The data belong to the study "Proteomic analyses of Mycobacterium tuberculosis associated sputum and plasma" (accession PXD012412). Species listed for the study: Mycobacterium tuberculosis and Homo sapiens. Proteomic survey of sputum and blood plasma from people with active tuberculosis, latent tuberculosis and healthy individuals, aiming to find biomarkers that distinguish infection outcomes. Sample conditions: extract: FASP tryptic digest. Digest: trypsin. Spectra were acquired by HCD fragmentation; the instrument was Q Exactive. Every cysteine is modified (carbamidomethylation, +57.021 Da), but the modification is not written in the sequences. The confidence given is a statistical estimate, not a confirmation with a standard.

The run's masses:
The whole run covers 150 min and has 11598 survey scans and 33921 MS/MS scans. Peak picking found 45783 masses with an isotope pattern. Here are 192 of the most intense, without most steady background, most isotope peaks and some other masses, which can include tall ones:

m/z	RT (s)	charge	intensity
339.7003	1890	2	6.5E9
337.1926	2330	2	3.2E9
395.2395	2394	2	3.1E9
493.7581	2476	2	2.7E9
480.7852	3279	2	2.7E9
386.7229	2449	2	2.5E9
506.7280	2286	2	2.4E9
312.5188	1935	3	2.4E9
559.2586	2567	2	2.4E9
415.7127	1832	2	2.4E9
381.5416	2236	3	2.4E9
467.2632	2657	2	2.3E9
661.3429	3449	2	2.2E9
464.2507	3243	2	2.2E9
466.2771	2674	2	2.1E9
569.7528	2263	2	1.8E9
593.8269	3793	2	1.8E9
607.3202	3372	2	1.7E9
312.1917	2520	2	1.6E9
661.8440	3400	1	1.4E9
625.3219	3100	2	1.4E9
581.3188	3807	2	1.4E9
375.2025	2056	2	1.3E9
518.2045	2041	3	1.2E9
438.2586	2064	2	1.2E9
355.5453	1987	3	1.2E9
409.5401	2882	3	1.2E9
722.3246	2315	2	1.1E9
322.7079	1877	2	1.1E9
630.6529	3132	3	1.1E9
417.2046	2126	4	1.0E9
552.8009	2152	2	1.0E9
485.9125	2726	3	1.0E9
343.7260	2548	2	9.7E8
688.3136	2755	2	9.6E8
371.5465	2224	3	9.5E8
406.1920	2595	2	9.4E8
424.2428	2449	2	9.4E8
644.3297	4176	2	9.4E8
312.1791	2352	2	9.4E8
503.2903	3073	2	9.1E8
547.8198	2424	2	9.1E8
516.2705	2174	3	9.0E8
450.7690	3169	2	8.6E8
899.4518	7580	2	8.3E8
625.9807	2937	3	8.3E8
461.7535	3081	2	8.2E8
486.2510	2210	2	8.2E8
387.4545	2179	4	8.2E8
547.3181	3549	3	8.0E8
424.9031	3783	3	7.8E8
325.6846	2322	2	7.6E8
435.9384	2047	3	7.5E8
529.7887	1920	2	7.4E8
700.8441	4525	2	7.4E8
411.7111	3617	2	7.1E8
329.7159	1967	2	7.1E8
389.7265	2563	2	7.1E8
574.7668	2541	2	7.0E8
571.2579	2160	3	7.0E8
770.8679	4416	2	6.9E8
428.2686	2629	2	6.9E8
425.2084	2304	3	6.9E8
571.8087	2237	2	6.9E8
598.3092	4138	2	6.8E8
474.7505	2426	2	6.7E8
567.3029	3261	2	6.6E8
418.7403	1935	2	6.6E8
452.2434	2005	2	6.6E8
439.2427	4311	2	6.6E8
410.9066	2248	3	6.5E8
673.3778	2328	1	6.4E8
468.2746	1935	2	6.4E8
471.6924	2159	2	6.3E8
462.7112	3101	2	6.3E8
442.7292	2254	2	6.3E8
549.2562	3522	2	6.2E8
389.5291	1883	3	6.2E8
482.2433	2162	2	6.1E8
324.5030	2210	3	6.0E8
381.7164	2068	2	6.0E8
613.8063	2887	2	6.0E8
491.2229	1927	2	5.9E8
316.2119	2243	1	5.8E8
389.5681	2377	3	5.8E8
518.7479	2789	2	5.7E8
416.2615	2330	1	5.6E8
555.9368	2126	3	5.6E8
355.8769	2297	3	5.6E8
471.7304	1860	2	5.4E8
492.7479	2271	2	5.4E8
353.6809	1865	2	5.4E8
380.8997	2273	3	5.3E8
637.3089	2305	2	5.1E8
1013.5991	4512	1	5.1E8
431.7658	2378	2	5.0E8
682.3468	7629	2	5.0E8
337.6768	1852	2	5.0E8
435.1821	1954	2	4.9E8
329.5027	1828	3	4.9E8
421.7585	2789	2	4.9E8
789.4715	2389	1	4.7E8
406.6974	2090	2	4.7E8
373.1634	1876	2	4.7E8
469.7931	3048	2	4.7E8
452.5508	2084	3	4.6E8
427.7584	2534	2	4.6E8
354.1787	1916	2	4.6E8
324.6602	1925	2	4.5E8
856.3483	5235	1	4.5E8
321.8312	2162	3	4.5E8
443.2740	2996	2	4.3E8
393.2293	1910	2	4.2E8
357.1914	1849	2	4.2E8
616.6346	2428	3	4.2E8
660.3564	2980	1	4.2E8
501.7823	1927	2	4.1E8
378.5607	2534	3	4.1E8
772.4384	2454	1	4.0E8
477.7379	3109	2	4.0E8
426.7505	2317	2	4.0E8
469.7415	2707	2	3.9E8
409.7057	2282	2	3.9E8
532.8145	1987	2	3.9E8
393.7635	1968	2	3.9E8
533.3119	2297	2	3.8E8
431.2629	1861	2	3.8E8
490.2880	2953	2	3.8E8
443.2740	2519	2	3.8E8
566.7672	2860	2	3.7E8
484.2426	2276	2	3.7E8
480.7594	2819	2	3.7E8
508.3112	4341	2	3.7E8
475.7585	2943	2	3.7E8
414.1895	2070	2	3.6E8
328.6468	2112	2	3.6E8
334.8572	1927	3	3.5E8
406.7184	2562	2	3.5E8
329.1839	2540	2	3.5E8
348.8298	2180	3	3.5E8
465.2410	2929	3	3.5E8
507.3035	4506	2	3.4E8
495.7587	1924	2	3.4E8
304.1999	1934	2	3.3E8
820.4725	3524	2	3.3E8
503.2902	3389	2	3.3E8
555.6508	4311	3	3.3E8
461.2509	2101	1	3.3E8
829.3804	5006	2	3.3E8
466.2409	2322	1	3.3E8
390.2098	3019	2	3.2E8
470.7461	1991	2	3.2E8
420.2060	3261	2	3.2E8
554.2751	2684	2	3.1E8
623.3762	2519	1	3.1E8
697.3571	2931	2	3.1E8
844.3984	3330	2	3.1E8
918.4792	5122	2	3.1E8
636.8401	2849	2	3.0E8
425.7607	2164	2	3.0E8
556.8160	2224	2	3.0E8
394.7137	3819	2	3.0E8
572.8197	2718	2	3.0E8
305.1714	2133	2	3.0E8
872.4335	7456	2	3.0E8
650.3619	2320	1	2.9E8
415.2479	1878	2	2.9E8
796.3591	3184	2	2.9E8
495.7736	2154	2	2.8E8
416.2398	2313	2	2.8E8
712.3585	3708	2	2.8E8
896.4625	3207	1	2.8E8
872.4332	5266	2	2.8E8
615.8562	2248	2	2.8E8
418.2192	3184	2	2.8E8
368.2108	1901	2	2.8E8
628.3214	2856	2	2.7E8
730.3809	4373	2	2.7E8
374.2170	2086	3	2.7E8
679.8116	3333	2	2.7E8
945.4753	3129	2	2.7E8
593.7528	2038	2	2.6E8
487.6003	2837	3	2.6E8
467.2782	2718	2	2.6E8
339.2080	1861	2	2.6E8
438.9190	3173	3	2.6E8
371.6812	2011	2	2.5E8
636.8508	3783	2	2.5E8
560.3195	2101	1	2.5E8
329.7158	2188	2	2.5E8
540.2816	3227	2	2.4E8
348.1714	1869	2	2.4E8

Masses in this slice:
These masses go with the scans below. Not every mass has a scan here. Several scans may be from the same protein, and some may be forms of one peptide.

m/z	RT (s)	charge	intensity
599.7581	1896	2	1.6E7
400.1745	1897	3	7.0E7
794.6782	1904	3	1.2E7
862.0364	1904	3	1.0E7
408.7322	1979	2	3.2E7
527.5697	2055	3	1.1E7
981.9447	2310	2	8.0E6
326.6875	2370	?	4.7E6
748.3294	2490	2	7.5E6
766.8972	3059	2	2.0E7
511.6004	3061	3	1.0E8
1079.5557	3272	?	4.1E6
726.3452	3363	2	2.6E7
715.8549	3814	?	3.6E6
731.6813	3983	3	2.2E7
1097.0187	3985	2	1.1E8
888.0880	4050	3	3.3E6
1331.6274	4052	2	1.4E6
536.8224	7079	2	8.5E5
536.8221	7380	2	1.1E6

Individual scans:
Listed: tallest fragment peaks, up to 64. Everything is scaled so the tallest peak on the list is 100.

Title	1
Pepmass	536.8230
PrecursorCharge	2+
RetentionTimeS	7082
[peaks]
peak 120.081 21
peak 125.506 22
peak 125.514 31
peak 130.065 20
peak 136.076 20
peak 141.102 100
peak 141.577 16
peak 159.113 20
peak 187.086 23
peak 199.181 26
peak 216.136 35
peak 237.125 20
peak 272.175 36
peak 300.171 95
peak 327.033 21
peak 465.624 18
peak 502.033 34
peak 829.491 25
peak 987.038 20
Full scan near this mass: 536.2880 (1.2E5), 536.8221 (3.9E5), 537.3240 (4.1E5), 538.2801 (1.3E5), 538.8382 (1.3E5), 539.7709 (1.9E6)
Labelled peaks:
m/z 272.175: y(2) +PR
m/z 300.171: b(2) +WI
Top hit: WIQSKRPR with an M+2 precursor
Est. probability: 40%
Next best: none found

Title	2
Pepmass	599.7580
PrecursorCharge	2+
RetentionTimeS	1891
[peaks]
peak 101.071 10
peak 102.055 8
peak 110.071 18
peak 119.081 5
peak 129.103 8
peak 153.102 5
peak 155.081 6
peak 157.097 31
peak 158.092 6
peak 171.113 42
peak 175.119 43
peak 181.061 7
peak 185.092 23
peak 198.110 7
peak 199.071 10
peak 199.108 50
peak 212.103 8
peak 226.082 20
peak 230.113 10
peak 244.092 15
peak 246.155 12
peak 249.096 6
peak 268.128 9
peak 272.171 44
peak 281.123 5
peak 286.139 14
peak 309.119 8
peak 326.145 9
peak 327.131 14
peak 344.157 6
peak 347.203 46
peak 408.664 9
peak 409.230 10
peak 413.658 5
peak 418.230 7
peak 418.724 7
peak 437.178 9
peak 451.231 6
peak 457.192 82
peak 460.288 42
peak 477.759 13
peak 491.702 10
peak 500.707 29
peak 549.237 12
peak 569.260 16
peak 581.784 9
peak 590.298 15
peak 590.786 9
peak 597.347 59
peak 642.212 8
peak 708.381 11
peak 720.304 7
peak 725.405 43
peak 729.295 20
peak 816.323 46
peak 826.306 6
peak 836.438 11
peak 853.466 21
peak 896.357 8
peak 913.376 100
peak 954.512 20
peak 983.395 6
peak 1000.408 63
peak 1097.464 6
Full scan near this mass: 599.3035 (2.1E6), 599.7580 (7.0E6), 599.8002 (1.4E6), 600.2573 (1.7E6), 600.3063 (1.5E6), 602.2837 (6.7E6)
Labelled peaks:
m/z 175.119: y(1) +R
m/z 272.171: y(2) +P
m/z 409.230: y(3) +H
m/z 569.260: y(4) +C
m/z 729.295: y(5) +C
m/z 816.323: y(6) +S
m/z 408.664: y(6)^2+
m/z 913.376: y(7) +P
m/z 457.192: y(7)^2+
m/z 1000.408: y(8) +S
m/z 500.707: y(8)^2+
m/z 1097.464: y(9) +P
m/z 549.237: y(9)^2+
m/z 199.108: b(2) +TP
m/z 286.139: b(3) +S
m/z 158.092: y(1)-17
m/z 896.357: y(7)-17
m/z 491.702: y(8)-18^2+
m/z 268.128: b(3)-18
m/z 171.113: a(2)
m/z 157.097: internal PS-28
m/z 185.092: internal PS
m/z 642.212: internal PSCCH
m/z 110.071: imm. H
Top hit: TPSPSCCHPR
Est. probability: 99%
Next best: none found

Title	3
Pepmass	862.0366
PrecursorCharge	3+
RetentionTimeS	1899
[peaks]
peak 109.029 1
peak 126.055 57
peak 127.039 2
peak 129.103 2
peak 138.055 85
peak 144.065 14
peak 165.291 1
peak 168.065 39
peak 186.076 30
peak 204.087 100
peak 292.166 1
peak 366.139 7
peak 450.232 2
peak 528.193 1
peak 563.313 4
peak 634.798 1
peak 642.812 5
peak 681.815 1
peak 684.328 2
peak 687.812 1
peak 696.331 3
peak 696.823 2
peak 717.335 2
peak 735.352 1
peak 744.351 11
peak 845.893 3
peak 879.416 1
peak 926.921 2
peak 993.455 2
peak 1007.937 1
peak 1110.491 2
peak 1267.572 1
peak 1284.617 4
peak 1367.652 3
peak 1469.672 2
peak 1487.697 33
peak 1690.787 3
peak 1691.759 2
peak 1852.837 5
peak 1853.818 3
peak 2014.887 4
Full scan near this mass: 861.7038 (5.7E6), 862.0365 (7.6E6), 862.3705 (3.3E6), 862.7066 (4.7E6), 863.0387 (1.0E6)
Labelled peaks:
m/z 450.232: y(4)
m/z 563.313: y(5) +I
m/z 879.416: y(8) +NSD
m/z 993.455: y(9) +N
m/z 292.166: b(2) +YK
m/z 1110.491: b(10)
m/z 138.055: HexNAc fragment oxonium
m/z 144.065: HexNAc fragment oxonium
m/z 168.065: HexNAc-2H2O oxonium
m/z 186.076: HexNAc-H2O oxonium
m/z 204.087: HexNAc oxonium
m/z 366.139: HexHexNAc oxonium
m/z 528.193: Hex2HexNAc oxonium
m/z 642.812: Y0^2+
m/z 744.351: Y1^2+
m/z 845.893: Y2^2+
m/z 926.921: Y3^2+
m/z 1007.937: Y4^2+
m/z 1284.617: Y0
m/z 1487.697: Y1
m/z 1690.787: Y2
m/z 1852.837: Y3
m/z 2014.887: Y4
Top hit: YKN(+1298.48)NSDISSTR with an M+1 precursor
Est. probability: 90%
Next best: none found

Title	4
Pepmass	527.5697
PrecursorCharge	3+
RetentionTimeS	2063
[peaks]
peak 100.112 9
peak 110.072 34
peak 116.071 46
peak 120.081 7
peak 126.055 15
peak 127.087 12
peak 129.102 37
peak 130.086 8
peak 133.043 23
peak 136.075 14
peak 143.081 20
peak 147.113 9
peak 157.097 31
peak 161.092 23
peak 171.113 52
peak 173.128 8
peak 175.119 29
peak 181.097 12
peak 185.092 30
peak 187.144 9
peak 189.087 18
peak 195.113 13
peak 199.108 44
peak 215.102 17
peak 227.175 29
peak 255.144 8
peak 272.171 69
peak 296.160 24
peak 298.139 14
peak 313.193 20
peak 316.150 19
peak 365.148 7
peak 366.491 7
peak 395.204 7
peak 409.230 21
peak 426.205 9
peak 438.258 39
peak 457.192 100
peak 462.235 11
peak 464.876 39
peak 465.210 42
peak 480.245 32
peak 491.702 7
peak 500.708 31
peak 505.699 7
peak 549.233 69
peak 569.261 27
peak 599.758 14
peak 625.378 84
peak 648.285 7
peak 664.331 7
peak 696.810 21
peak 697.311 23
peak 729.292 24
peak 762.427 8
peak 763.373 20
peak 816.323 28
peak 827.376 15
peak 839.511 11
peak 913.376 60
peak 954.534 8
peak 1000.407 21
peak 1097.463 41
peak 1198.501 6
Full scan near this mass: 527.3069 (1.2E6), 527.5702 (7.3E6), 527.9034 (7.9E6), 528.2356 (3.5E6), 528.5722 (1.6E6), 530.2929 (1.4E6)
Relative to scan 2, this peptide measures about 382.19 Da heavier. Recurring here: scan 2's y(5), y(6), y(7), y(7)^2+, y(8), y(8)^2+, y(9) and y(9)^2+. Moved by the same mass, divided by the ion's charge: scan 2's y(6)^2+ to 599.758 (y(10)^2+ here).
Labelled peaks:
m/z 175.119: y(1) +R
m/z 272.171: y(2) +P
m/z 409.230: y(3) +H
m/z 569.261: y(4) +C
m/z 729.292: y(5) +C
m/z 365.148: y(5)^2+
m/z 816.323: y(6) +S
m/z 913.376: y(7) +P
m/z 457.192: y(7)^2+
m/z 1000.407: y(8) +S
m/z 500.708: y(8)^2+
m/z 1097.463: y(9) +P
m/z 549.233: y(9)^2+
m/z 1198.501: y(10) +T
m/z 599.758: y(10)^2+
m/z 648.285: y(11)^2+ +P
m/z 696.810: y(12)^2+ +P
m/z 464.876: y(12)^3+
m/z 189.087: b(2) +ST
m/z 255.144: y(2)-17
m/z 491.702: y(8)-18^2+
m/z 161.092: a(2)
m/z 157.097: internal PS-28
m/z 171.113: internal TP-28
m/z 181.097: internal TP-18
m/z 185.092: internal PS
m/z 195.113: internal PP
m/z 199.108: internal TP
m/z 296.160: internal TPP
m/z 480.245: internal PPTPS
m/z 110.072: imm. H
m/z 133.043: imm. C(cam)
m/z 465.210: y(12)^3+ isotope
m/z 697.311: y(12)^2+ isotope
Top hit: STPPTPSPSCCHPR
Est. probability: 99%
Next best: none found

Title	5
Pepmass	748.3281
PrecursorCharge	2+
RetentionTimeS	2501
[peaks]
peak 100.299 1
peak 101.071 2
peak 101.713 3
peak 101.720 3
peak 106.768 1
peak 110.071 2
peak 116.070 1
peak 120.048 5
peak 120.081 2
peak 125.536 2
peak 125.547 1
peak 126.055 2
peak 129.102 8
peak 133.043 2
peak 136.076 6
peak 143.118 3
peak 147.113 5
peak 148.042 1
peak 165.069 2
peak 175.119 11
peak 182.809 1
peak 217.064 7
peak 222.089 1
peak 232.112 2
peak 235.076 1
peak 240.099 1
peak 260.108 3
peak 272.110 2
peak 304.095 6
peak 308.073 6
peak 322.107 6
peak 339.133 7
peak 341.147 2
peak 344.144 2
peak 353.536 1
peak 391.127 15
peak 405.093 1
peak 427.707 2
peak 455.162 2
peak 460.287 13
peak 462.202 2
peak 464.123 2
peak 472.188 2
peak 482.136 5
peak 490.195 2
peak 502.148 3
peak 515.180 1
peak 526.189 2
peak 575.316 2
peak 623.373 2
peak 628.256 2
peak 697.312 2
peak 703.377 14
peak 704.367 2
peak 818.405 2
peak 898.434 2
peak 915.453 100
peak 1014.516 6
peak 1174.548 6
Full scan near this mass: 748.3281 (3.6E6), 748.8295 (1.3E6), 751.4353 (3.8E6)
Labelled peaks:
m/z 175.119: y(1) +R
m/z 460.287: y(4) +TAI
m/z 575.316: y(5) +D
m/z 703.377: y(6) +Q
m/z 818.405: y(7) +D
m/z 915.453: y(8) +P
m/z 1014.516: y(9) +V
m/z 1174.548: y(10) +C
m/z 322.107: b(3) +SSM(+15.99)
m/z 482.136: b(4) +C
m/z 898.434: y(8)-17
m/z 304.095: b(3)-18
m/z 464.123: b(4)-18
m/z 217.064: internal SM(+15.99)-18
m/z 232.112: internal CV-28
m/z 235.076: internal SM(+15.99)
m/z 260.108: internal CV
m/z 308.073: internal M(+15.99)C
m/z 341.147: internal PDQ
m/z 472.188: internal CVPD
m/z 628.256: internal PDQDTA
m/z 101.071: imm. Q
m/z 133.043: imm. C(cam)
Top hit: SSM(+15.99)CVPDQDTAIR
Est. probability: 99%
Next best: none found

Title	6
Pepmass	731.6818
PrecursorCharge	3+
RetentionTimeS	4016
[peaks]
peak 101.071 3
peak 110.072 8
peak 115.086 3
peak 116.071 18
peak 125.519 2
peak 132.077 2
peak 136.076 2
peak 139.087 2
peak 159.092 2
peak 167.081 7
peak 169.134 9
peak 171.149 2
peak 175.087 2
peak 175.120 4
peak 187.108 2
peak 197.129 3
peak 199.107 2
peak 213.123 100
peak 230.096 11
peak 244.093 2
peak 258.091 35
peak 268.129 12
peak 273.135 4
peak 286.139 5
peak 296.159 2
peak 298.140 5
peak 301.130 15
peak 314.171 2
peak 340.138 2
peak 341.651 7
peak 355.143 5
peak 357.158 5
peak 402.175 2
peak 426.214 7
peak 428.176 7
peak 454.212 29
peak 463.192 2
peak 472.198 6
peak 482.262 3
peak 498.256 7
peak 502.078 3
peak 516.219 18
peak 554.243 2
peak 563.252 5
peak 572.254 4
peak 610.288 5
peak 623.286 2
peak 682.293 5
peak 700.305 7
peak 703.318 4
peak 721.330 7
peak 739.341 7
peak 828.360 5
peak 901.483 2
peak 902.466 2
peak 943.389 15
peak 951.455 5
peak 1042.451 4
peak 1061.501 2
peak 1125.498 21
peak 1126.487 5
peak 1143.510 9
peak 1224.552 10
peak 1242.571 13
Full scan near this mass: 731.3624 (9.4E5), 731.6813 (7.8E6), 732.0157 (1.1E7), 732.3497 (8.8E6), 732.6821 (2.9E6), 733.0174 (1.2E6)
Labelled peaks:
m/z 116.071: y(1) +P
m/z 213.123: y(2) +P
m/z 314.171: y(3) +T
m/z 498.256: y(5) +PS
m/z 951.455: y(9)
m/z 301.130: b(2) +HY
m/z 402.175: b(3) +T
m/z 516.219: b(4) +N
m/z 700.305: b(6) +PS
m/z 828.360: b(7) +Q
m/z 943.389: b(8) +D
m/z 472.198: b(8)^2+
m/z 1042.451: b(9) +V
m/z 1143.510: b(10) +T
m/z 572.254: b(10)^2+
m/z 1242.571: b(11) +V
m/z 296.159: y(3)-18
m/z 682.293: b(6)-18
m/z 341.651: b(6)-18^2+
m/z 463.192: b(8)-18^2+
m/z 1125.498: b(10)-18
m/z 1126.487: b(10)-17
m/z 563.252: b(10)-18^2+
m/z 1224.552: b(11)-18
m/z 273.135: a(2)
m/z 169.134: internal VP-28
m/z 197.129: internal VP
m/z 199.107: internal TP
m/z 230.096: internal PC-28
m/z 244.093: internal QD
m/z 258.091: internal PC
m/z 268.129: internal PST-18
m/z 286.139: internal PST
m/z 355.143: internal PCP
m/z 357.158: internal VPC
m/z 428.176: internal PSQD
m/z 454.212: internal VPCP
m/z 482.262: internal PVPST
m/z 101.071: imm. Q
m/z 110.072: imm. H
m/z 136.076: imm. Y
Top hit: HYTNPSQDVTVPCPVPSTPP
Est. probability: 99%
Next best: none found

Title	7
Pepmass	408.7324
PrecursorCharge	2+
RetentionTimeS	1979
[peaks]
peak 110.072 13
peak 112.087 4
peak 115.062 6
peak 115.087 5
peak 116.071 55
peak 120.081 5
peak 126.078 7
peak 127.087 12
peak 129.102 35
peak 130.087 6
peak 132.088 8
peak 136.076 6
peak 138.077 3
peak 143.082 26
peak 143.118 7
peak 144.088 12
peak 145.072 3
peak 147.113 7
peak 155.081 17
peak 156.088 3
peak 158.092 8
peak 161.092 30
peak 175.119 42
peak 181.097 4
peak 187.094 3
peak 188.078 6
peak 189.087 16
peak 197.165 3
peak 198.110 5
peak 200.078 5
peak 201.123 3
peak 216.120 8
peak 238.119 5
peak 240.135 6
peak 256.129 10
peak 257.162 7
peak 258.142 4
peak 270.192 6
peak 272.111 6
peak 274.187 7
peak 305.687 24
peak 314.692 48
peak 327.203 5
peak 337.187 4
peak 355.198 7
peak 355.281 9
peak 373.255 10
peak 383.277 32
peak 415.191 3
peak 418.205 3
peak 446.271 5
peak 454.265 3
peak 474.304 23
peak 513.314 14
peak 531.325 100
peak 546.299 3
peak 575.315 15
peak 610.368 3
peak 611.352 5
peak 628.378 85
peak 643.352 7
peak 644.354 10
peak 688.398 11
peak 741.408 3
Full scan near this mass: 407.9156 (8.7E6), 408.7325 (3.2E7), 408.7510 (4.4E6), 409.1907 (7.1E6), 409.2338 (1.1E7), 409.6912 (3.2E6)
Labelled peaks:
m/z 175.119: y(1) +R
m/z 274.187: y(2) +V
m/z 373.255: y(3) +V
m/z 474.304: y(4) +T
m/z 531.325: y(5) +G
m/z 628.378: y(6) +P
m/z 314.692: y(6)^2+
m/z 189.087: b(2) +ST
m/z 158.092: y(1)-17
m/z 257.162: y(2)-17
m/z 513.314: y(5)-18
m/z 610.368: y(6)-18
m/z 611.352: y(6)-17
m/z 305.687: y(6)-18^2+
m/z 161.092: a(2)
m/z 258.142: a(3)
m/z 127.087: internal PG-28
m/z 155.081: internal PG
m/z 201.123: internal TV
m/z 238.119: internal TPG-18
m/z 256.129: internal TPG
m/z 355.198: internal PGTV
m/z 454.265: internal PGTVV
m/z 112.087: imm. R-17
Top hit: STPGTVVR
Est. probability: 99%
Next best: none found

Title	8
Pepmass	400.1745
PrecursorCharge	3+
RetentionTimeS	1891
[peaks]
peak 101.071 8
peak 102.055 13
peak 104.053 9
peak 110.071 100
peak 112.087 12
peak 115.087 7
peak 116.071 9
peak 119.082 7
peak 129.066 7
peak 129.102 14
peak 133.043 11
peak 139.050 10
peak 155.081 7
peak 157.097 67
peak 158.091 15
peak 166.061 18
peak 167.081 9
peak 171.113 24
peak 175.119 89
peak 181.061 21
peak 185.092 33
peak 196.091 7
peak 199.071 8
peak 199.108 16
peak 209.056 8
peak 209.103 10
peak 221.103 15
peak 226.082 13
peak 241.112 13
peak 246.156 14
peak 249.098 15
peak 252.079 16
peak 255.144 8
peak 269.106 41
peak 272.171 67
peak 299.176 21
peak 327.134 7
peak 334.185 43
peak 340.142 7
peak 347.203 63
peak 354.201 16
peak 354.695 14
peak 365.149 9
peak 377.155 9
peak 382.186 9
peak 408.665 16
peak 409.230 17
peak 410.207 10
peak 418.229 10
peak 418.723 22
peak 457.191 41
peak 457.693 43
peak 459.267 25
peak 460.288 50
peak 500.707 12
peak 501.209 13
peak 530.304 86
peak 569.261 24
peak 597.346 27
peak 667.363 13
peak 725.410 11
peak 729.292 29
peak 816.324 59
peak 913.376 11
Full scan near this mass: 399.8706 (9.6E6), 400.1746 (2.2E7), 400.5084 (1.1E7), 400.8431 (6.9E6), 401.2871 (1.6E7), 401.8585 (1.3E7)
Same neutral mass as scan 2, at another charge and at about the same time. Shared peaks include that scan's y(3), y(4), y(5), y(6), y(6)^2+, y(7), y(7)^2+ and y(8)^2+.
Labelled peaks:
m/z 175.119: y(1) +R
m/z 272.171: y(2) +P
m/z 409.230: y(3) +H
m/z 569.261: y(4) +C
m/z 729.292: y(5) +C
m/z 365.149: y(5)^2+
m/z 816.324: y(6) +S
m/z 408.665: y(6)^2+
m/z 913.376: y(7) +P
m/z 457.191: y(7)^2+
m/z 500.707: y(8)^2+ +S
m/z 199.108: b(2) +TP
m/z 158.091: y(1)-17
m/z 255.144: y(2)-17
m/z 171.113: a(2)
m/z 110.071: imm. H
m/z 112.087: imm. R-17
m/z 133.043: imm. C(cam)
m/z 457.693: y(7)^2+ isotope
m/z 501.209: y(8)^2+ isotope
Top hit: TPSPSCCHPR
Est. probability: 99%
Next best: none found

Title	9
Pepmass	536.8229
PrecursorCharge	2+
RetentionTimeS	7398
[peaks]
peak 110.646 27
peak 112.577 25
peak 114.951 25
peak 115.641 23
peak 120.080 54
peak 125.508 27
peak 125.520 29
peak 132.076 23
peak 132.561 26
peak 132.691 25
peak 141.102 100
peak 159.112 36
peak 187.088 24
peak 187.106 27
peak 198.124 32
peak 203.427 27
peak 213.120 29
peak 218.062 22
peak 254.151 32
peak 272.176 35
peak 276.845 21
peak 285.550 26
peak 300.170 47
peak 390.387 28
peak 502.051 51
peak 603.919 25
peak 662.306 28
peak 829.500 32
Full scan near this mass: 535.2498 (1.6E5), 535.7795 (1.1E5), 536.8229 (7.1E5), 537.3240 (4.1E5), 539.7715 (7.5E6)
Labelled peaks:
m/z 272.176: y(2) +PR
m/z 300.170: b(2) +WI
Top hit: WIQSKRPR with an M+2 precursor
Est. probability: 35%
Next best: none found

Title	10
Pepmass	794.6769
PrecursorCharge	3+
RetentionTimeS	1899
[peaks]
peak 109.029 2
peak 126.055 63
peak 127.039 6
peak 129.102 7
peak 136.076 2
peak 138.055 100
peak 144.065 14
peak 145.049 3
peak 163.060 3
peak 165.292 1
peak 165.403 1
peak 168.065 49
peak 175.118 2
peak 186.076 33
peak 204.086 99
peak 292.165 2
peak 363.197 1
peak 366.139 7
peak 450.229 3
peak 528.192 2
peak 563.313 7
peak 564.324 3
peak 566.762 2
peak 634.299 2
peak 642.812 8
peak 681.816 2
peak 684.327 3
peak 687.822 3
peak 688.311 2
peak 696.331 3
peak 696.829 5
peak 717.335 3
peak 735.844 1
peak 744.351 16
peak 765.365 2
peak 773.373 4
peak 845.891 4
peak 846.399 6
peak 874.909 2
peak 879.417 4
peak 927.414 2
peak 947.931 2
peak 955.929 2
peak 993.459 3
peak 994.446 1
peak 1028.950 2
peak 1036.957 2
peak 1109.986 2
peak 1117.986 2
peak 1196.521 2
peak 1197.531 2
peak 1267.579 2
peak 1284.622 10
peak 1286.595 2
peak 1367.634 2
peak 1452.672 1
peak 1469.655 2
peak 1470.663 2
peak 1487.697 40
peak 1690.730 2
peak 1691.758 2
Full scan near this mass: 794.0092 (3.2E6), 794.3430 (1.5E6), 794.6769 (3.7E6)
Labelled peaks:
m/z 175.118: y(1) +R
m/z 363.197: y(3) +ST
m/z 450.229: y(4) +S
m/z 563.313: y(5) +I
m/z 765.365: y(7) +SD
m/z 879.417: y(8) +N
m/z 993.459: y(9) +N
m/z 292.165: b(2) +YK
m/z 138.055: HexNAc fragment oxonium
m/z 144.065: HexNAc fragment oxonium
m/z 168.065: HexNAc-2H2O oxonium
m/z 186.076: HexNAc-H2O oxonium
m/z 204.086: HexNAc oxonium
m/z 366.139: HexHexNAc oxonium
m/z 528.192: Hex2HexNAc oxonium
m/z 642.812: Y0^2+
m/z 744.351: Y1^2+
m/z 845.891: Y2^2+
m/z 1284.622: Y0
m/z 1487.697: Y1
m/z 136.076: imm. Y
m/z 846.399: Y2^2+ isotope
Top hit: YKN(+1095.40)NSDISSTR with an M+2 precursor
Est. probability: 90%
Next best: none found

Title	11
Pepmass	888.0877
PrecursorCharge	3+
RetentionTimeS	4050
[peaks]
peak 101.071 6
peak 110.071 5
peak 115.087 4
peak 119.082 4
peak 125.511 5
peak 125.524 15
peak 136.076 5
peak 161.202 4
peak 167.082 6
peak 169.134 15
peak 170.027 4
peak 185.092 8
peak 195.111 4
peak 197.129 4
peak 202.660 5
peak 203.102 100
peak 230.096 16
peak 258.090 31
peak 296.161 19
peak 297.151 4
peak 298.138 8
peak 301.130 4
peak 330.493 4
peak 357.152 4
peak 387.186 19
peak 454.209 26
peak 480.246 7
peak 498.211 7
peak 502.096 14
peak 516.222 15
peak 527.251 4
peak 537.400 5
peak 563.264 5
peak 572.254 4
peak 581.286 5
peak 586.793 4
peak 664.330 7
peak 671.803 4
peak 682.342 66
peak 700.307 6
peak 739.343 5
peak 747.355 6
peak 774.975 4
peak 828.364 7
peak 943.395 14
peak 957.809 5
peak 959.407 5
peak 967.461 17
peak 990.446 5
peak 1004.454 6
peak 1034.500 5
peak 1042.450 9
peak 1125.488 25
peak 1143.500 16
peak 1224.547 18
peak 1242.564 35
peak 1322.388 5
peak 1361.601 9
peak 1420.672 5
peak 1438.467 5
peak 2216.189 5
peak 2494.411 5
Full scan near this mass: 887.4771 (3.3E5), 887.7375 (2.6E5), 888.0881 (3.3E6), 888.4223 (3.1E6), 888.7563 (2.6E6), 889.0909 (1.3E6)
Compared with scan 6, this peptide measures about 469.22 Da heavier. Recurring here: that scan's b(4), b(6), b(7), b(8), b(9), b(10), b(10)^2+ and b(11). Moved by the same mass: that scan's y(2) to 682.342 (y(7) here), y(5) to 967.461 (y(10) here), y(9) to 1420.672 (y(14) here).
Labelled peaks:
m/z 203.102: y(2) +PS
m/z 387.186: y(4) +PS
m/z 682.342: y(7) +PPT
m/z 967.461: y(10) +PST
m/z 1420.672: y(14)
m/z 301.130: b(2) +HY
m/z 516.222: b(4) +TN
m/z 700.307: b(6) +PS
m/z 828.364: b(7) +Q
m/z 943.395: b(8) +D
m/z 1042.450: b(9) +V
m/z 1143.500: b(10) +T
m/z 572.254: b(10)^2+
m/z 1242.564: b(11) +V
m/z 185.092: y(2)-18
m/z 664.330: y(7)-18
m/z 498.211: b(4)-18
m/z 298.138: b(5)-18^2+
m/z 1125.488: b(10)-18
m/z 1224.547: b(11)-18
m/z 169.134: internal VP-28
m/z 195.111: internal PP
m/z 197.129: internal VP
m/z 230.096: internal PC-28
m/z 258.090: internal PC
m/z 296.161: internal TPP
m/z 454.209: internal VPCP
m/z 480.246: internal PSTPP
m/z 101.071: imm. Q
m/z 110.071: imm. H
m/z 136.076: imm. Y
Top hit: HYTNPSQDVTVPCPVPSTPPTPSPS
Est. probability: 99%
Next best: none found

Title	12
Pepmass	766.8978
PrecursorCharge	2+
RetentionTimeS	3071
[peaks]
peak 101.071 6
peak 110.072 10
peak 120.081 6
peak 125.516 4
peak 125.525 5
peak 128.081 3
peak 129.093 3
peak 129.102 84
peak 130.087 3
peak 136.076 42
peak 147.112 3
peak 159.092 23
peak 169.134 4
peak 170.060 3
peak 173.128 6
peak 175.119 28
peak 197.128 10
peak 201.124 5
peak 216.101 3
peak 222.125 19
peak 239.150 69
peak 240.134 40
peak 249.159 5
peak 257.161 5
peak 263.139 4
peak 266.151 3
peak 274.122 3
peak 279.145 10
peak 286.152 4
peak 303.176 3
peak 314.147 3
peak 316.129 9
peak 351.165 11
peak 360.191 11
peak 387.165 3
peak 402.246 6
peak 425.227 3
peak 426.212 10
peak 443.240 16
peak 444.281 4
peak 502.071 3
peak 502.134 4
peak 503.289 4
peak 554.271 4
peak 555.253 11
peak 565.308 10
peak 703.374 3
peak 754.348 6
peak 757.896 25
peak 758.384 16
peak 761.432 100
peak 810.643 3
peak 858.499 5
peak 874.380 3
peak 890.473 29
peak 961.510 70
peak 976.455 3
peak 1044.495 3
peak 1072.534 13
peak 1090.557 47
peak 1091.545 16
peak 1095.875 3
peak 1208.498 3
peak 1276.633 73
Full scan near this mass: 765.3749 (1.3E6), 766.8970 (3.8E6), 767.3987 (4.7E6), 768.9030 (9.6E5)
Labelled peaks:
m/z 175.119: y(1) +R
m/z 303.176: y(2) +Q
m/z 402.246: y(3) +V
m/z 565.308: y(4) +Y
m/z 761.432: y(6) +PV
m/z 890.473: y(7) +E
m/z 961.510: y(8) +A
m/z 1090.557: y(9) +E
m/z 1276.633: y(10) +W
m/z 257.161: b(2) +QK
m/z 443.240: b(3) +W
m/z 286.152: y(2)-17
m/z 1072.534: y(9)-18
m/z 239.150: b(2)-18
m/z 240.134: b(2)-17
m/z 425.227: b(3)-18
m/z 426.212: b(3)-17
m/z 554.271: b(4)-18
m/z 555.253: b(4)-17
m/z 754.348: b(6)-18
m/z 101.071: a(1)
m/z 757.896: prec-18^2+
m/z 758.384: prec-17^2+
m/z 169.134: internal PV-28
m/z 197.128: internal PV
m/z 263.139: internal VY
m/z 316.129: internal WE
m/z 360.191: internal PVY
m/z 387.165: internal WEA
m/z 136.076: imm. Y
m/z 159.092: imm. W
Top hit: QKWEAEPVYVQR
Est. probability: 99%
Next best: none found

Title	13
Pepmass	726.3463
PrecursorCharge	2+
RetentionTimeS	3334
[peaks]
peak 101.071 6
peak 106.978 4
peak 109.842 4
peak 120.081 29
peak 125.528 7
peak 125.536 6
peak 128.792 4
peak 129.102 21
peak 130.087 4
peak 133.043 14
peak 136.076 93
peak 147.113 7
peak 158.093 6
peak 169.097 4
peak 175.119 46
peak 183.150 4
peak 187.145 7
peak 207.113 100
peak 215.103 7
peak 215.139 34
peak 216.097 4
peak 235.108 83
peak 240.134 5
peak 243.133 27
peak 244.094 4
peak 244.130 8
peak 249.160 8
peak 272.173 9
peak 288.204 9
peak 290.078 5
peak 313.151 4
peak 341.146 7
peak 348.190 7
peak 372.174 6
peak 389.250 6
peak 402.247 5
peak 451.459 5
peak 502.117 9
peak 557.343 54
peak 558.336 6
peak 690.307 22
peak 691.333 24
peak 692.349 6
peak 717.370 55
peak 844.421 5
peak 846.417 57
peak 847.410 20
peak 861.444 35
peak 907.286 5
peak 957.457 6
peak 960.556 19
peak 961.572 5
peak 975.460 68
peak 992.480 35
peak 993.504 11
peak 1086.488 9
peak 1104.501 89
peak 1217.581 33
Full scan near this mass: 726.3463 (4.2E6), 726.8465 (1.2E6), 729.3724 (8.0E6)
Labelled peaks:
m/z 175.119: y(1) +R
m/z 288.204: y(2) +L
m/z 389.250: y(3) +T
m/z 557.343: y(5) +PA
m/z 717.370: y(6) +C
m/z 846.417: y(7) +E
m/z 975.460: y(8) +E
m/z 1104.501: y(9) +E
m/z 1217.581: y(10) +L
m/z 235.108: b(2) +AY
m/z 348.190: b(3) +L
m/z 158.093: y(1)-17
m/z 957.457: y(8)-18
m/z 1086.488: y(9)-18
m/z 207.113: a(2)
m/z 169.097: internal PA
m/z 187.145: internal TL-28
m/z 215.139: internal TL
m/z 243.133: internal LE
m/z 372.174: internal LEE
m/z 133.043: imm. C(cam)
m/z 136.076: imm. Y
Top hit: AYLEEECPATLR
Est. probability: 99%
Next best: none found

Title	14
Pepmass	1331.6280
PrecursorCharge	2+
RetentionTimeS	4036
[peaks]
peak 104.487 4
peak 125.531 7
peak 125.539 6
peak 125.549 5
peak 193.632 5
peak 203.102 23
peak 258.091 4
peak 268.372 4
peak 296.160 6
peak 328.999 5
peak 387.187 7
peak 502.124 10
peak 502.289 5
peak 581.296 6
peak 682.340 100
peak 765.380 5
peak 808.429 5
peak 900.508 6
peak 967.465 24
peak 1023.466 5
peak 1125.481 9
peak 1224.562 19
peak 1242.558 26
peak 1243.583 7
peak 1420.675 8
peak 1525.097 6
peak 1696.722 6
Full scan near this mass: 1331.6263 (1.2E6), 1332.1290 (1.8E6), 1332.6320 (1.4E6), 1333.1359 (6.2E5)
Same neutral mass as scan 11, at another charge and at about the same time. Recurring here: scan 11's y(2), y(4), y(7), y(10) and y(14).
Labelled peaks:
m/z 203.102: y(2) +PS
m/z 387.187: y(4) +PS
m/z 682.340: y(7) +PPT
m/z 967.465: y(10) +PST
m/z 1420.675: y(14)
m/z 765.380: y(8)-18
m/z 1224.562: b(11)-18
m/z 258.091: internal PC
m/z 296.160: internal TPP
Top hit: HYTNPSQDVTVPCPVPSTPPTPSPS
Est. probability: 60%
Next best: none found

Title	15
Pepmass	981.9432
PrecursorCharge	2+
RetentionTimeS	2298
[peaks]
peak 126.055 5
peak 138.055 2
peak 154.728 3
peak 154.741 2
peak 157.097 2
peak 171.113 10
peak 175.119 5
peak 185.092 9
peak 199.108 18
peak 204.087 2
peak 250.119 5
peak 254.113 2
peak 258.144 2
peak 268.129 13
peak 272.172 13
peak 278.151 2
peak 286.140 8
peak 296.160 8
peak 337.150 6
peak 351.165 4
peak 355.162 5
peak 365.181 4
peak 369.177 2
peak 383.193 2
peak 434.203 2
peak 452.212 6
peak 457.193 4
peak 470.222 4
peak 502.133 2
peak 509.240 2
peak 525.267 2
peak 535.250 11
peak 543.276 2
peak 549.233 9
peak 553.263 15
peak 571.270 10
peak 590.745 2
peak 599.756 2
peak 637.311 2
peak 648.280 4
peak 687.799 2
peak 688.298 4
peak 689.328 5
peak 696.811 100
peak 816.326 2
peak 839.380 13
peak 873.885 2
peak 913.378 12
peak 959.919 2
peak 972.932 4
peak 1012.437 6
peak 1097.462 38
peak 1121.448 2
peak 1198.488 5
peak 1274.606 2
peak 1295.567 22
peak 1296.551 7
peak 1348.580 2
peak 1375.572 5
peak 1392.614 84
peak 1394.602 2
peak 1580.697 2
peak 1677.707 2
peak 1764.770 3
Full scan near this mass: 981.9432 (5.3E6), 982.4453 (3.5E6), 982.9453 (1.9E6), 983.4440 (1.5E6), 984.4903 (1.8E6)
Compared with scan 4, this peptide measures about 382.18 Da heavier. Shared peaks include that scan's y(6), y(7), y(9), y(9)^2+, y(10), y(10)^2+, y(11)^2+ and y(12)^2+. Shifted by that mass: that scan's b(2) to 571.270 (b(6) here).
Labelled peaks:
m/z 175.119: y(1) +R
m/z 272.172: y(2) +P
m/z 816.326: y(6)
m/z 913.378: y(7) +P
m/z 1097.462: y(9) +PS
m/z 549.233: y(9)^2+
m/z 1198.488: y(10) +T
m/z 599.756: y(10)^2+
m/z 1295.567: y(11) +P
m/z 648.280: y(11)^2+
m/z 1392.614: y(12) +P
m/z 696.811: y(12)^2+
m/z 1580.697: y(14) +ST
m/z 839.380: y(15)^2+ +P
m/z 1764.770: y(16) +S
m/z 199.108: b(2) +TP
m/z 286.140: b(3) +S
m/z 383.193: b(4) +P
m/z 470.222: b(5) +S
m/z 571.270: b(6) +T
m/z 1394.602: b(14)
m/z 590.745: y(10)-18^2+
m/z 1375.572: y(12)-17
m/z 687.799: y(12)-18^2+
m/z 688.298: y(12)-17^2+
m/z 873.885: y(16)-18^2+
m/z 268.129: b(3)-18
m/z 365.181: b(4)-18
m/z 452.212: b(5)-18
m/z 553.263: b(6)-18
m/z 171.113: a(2)
m/z 258.144: a(3)
m/z 543.276: a(6)
m/z 972.932: prec-18^2+
m/z 157.097: internal PS-28
m/z 185.092: internal PS
m/z 278.151: internal TPP-18
m/z 296.160: internal TPP
m/z 369.177: internal PSPS
Top hit: TPSPSTPPTPSPSCCHPR
Est. probability: 99%
Next best: none found

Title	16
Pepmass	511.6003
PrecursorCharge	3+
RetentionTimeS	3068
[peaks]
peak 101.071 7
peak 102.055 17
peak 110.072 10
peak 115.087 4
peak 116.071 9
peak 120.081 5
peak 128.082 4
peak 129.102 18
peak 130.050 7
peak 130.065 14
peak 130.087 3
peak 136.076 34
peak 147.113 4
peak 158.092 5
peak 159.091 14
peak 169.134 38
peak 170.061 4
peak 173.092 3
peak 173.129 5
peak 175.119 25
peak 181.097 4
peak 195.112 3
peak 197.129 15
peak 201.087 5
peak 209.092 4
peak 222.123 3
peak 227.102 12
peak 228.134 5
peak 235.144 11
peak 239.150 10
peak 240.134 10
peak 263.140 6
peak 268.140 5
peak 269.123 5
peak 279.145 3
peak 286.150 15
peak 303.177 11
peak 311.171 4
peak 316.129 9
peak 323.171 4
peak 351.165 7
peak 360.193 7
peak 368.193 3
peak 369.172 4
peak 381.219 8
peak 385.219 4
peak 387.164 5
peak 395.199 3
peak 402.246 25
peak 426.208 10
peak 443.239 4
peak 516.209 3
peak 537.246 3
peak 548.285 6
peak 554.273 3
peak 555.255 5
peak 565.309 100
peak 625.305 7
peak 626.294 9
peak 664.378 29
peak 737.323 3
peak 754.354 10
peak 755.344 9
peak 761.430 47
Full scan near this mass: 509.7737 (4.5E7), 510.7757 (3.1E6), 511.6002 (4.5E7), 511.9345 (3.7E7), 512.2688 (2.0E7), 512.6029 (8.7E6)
The same neutral mass as scan 12, in a different charge state and at about the same time. Shared peaks include that scan's b(3), y(1), y(2), y(3), y(4) and y(6).
Labelled peaks:
m/z 175.119: y(1) +R
m/z 303.177: y(2) +Q
m/z 402.246: y(3) +V
m/z 565.309: y(4) +Y
m/z 664.378: y(5) +V
m/z 761.430: y(6) +P
m/z 381.219: y(6)^2+
m/z 443.239: b(3) +QKW
m/z 222.123: b(3)^2+
m/z 158.092: y(1)-17
m/z 286.150: y(2)-17
m/z 385.219: y(3)-17
m/z 548.285: y(4)-17
m/z 239.150: b(2)-18
m/z 240.134: b(2)-17
m/z 120.081: b(2)-18^2+
m/z 554.273: b(4)-18
m/z 555.255: b(4)-17
m/z 625.305: b(5)-18
m/z 626.294: b(5)-17
m/z 754.354: b(6)-18
m/z 101.071: a(1)
m/z 169.134: internal PV-28
m/z 173.092: internal EA-28
m/z 197.129: internal PV
m/z 201.087: internal EA
m/z 209.092: internal EP-18
m/z 227.102: internal EP
m/z 228.134: internal VQ
m/z 235.144: internal VY-28
m/z 263.140: internal VY
m/z 316.129: internal WE
m/z 360.193: internal PVY
m/z 387.164: internal WEA
m/z 516.209: internal WEAE
m/z 102.055: imm. E
m/z 136.076: imm. Y
m/z 159.091: imm. W
Top hit: QKWEAEPVYVQR
Est. probability: 99%
Next best: none found

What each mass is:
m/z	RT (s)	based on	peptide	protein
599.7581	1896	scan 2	TPSPSCCHPR	IGHA1
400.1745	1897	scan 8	TPSPSCCHPR	IGHA1
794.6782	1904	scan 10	YKN(+1095.40)NSDISSTR with an M+2 precursor	IGHM
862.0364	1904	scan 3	YKN(+1298.48)NSDISSTR with an M+1 precursor	IGHM
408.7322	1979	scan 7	STPGTVVR	BPIFB2
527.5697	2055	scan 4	STPPTPSPSCCHPR	IGHA1
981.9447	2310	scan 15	TPSPSTPPTPSPSCCHPR	IGHA1
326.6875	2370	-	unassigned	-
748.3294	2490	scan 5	SSM(+15.99)CVPDQDTAIR	IGHM (or a close relative)
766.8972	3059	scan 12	QKWEAEPVYVQR	AZGP1
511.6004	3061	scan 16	QKWEAEPVYVQR	AZGP1
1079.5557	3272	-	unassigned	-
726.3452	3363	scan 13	AYLEEECPATLR	AZGP1
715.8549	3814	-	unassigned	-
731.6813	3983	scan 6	HYTNPSQDVTVPCPVPSTPP	IGHA1
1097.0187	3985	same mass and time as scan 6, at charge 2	HYTNPSQDVTVPCPVPSTPP	IGHA1
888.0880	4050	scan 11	HYTNPSQDVTVPCPVPSTPPTPSPS	IGHA1
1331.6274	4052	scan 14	HYTNPSQDVTVPCPVPSTPPTPSPS (uncertain)	IGHA1, if the peptide is right
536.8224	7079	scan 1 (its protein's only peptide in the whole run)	WIQSKRPR with an M+2 precursor (only a guess)	HEATR4, if the peptide is right (rests on one peptide)
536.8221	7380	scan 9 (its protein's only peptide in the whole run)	WIQSKRPR with an M+2 precursor (only a guess)	HEATR4, if the peptide is right (rests on one peptide)

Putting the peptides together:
- Scans 2, 4, 6, 8, 11 and 15: 5 peptides of Immunoglobulin heavy constant alpha 1 (IGHA1, P01876). These scans cover residues 89-126 of its 398 residues. Scan 14 may belong here too.
- Scans 3, 5 and 10: 2 peptides of Immunoglobulin heavy constant mu (IGHM, P01871). These scans cover residues 44-54 and 211-223 of its 474 residues. 1 of the peptides could also come from a close relative.
- Scans 12, 13 and 16: 2 peptides of Zinc-alpha-2-glycoprotein (AZGP1, P25311). These scans cover residues 166-177 and 180-191 of its 298 residues.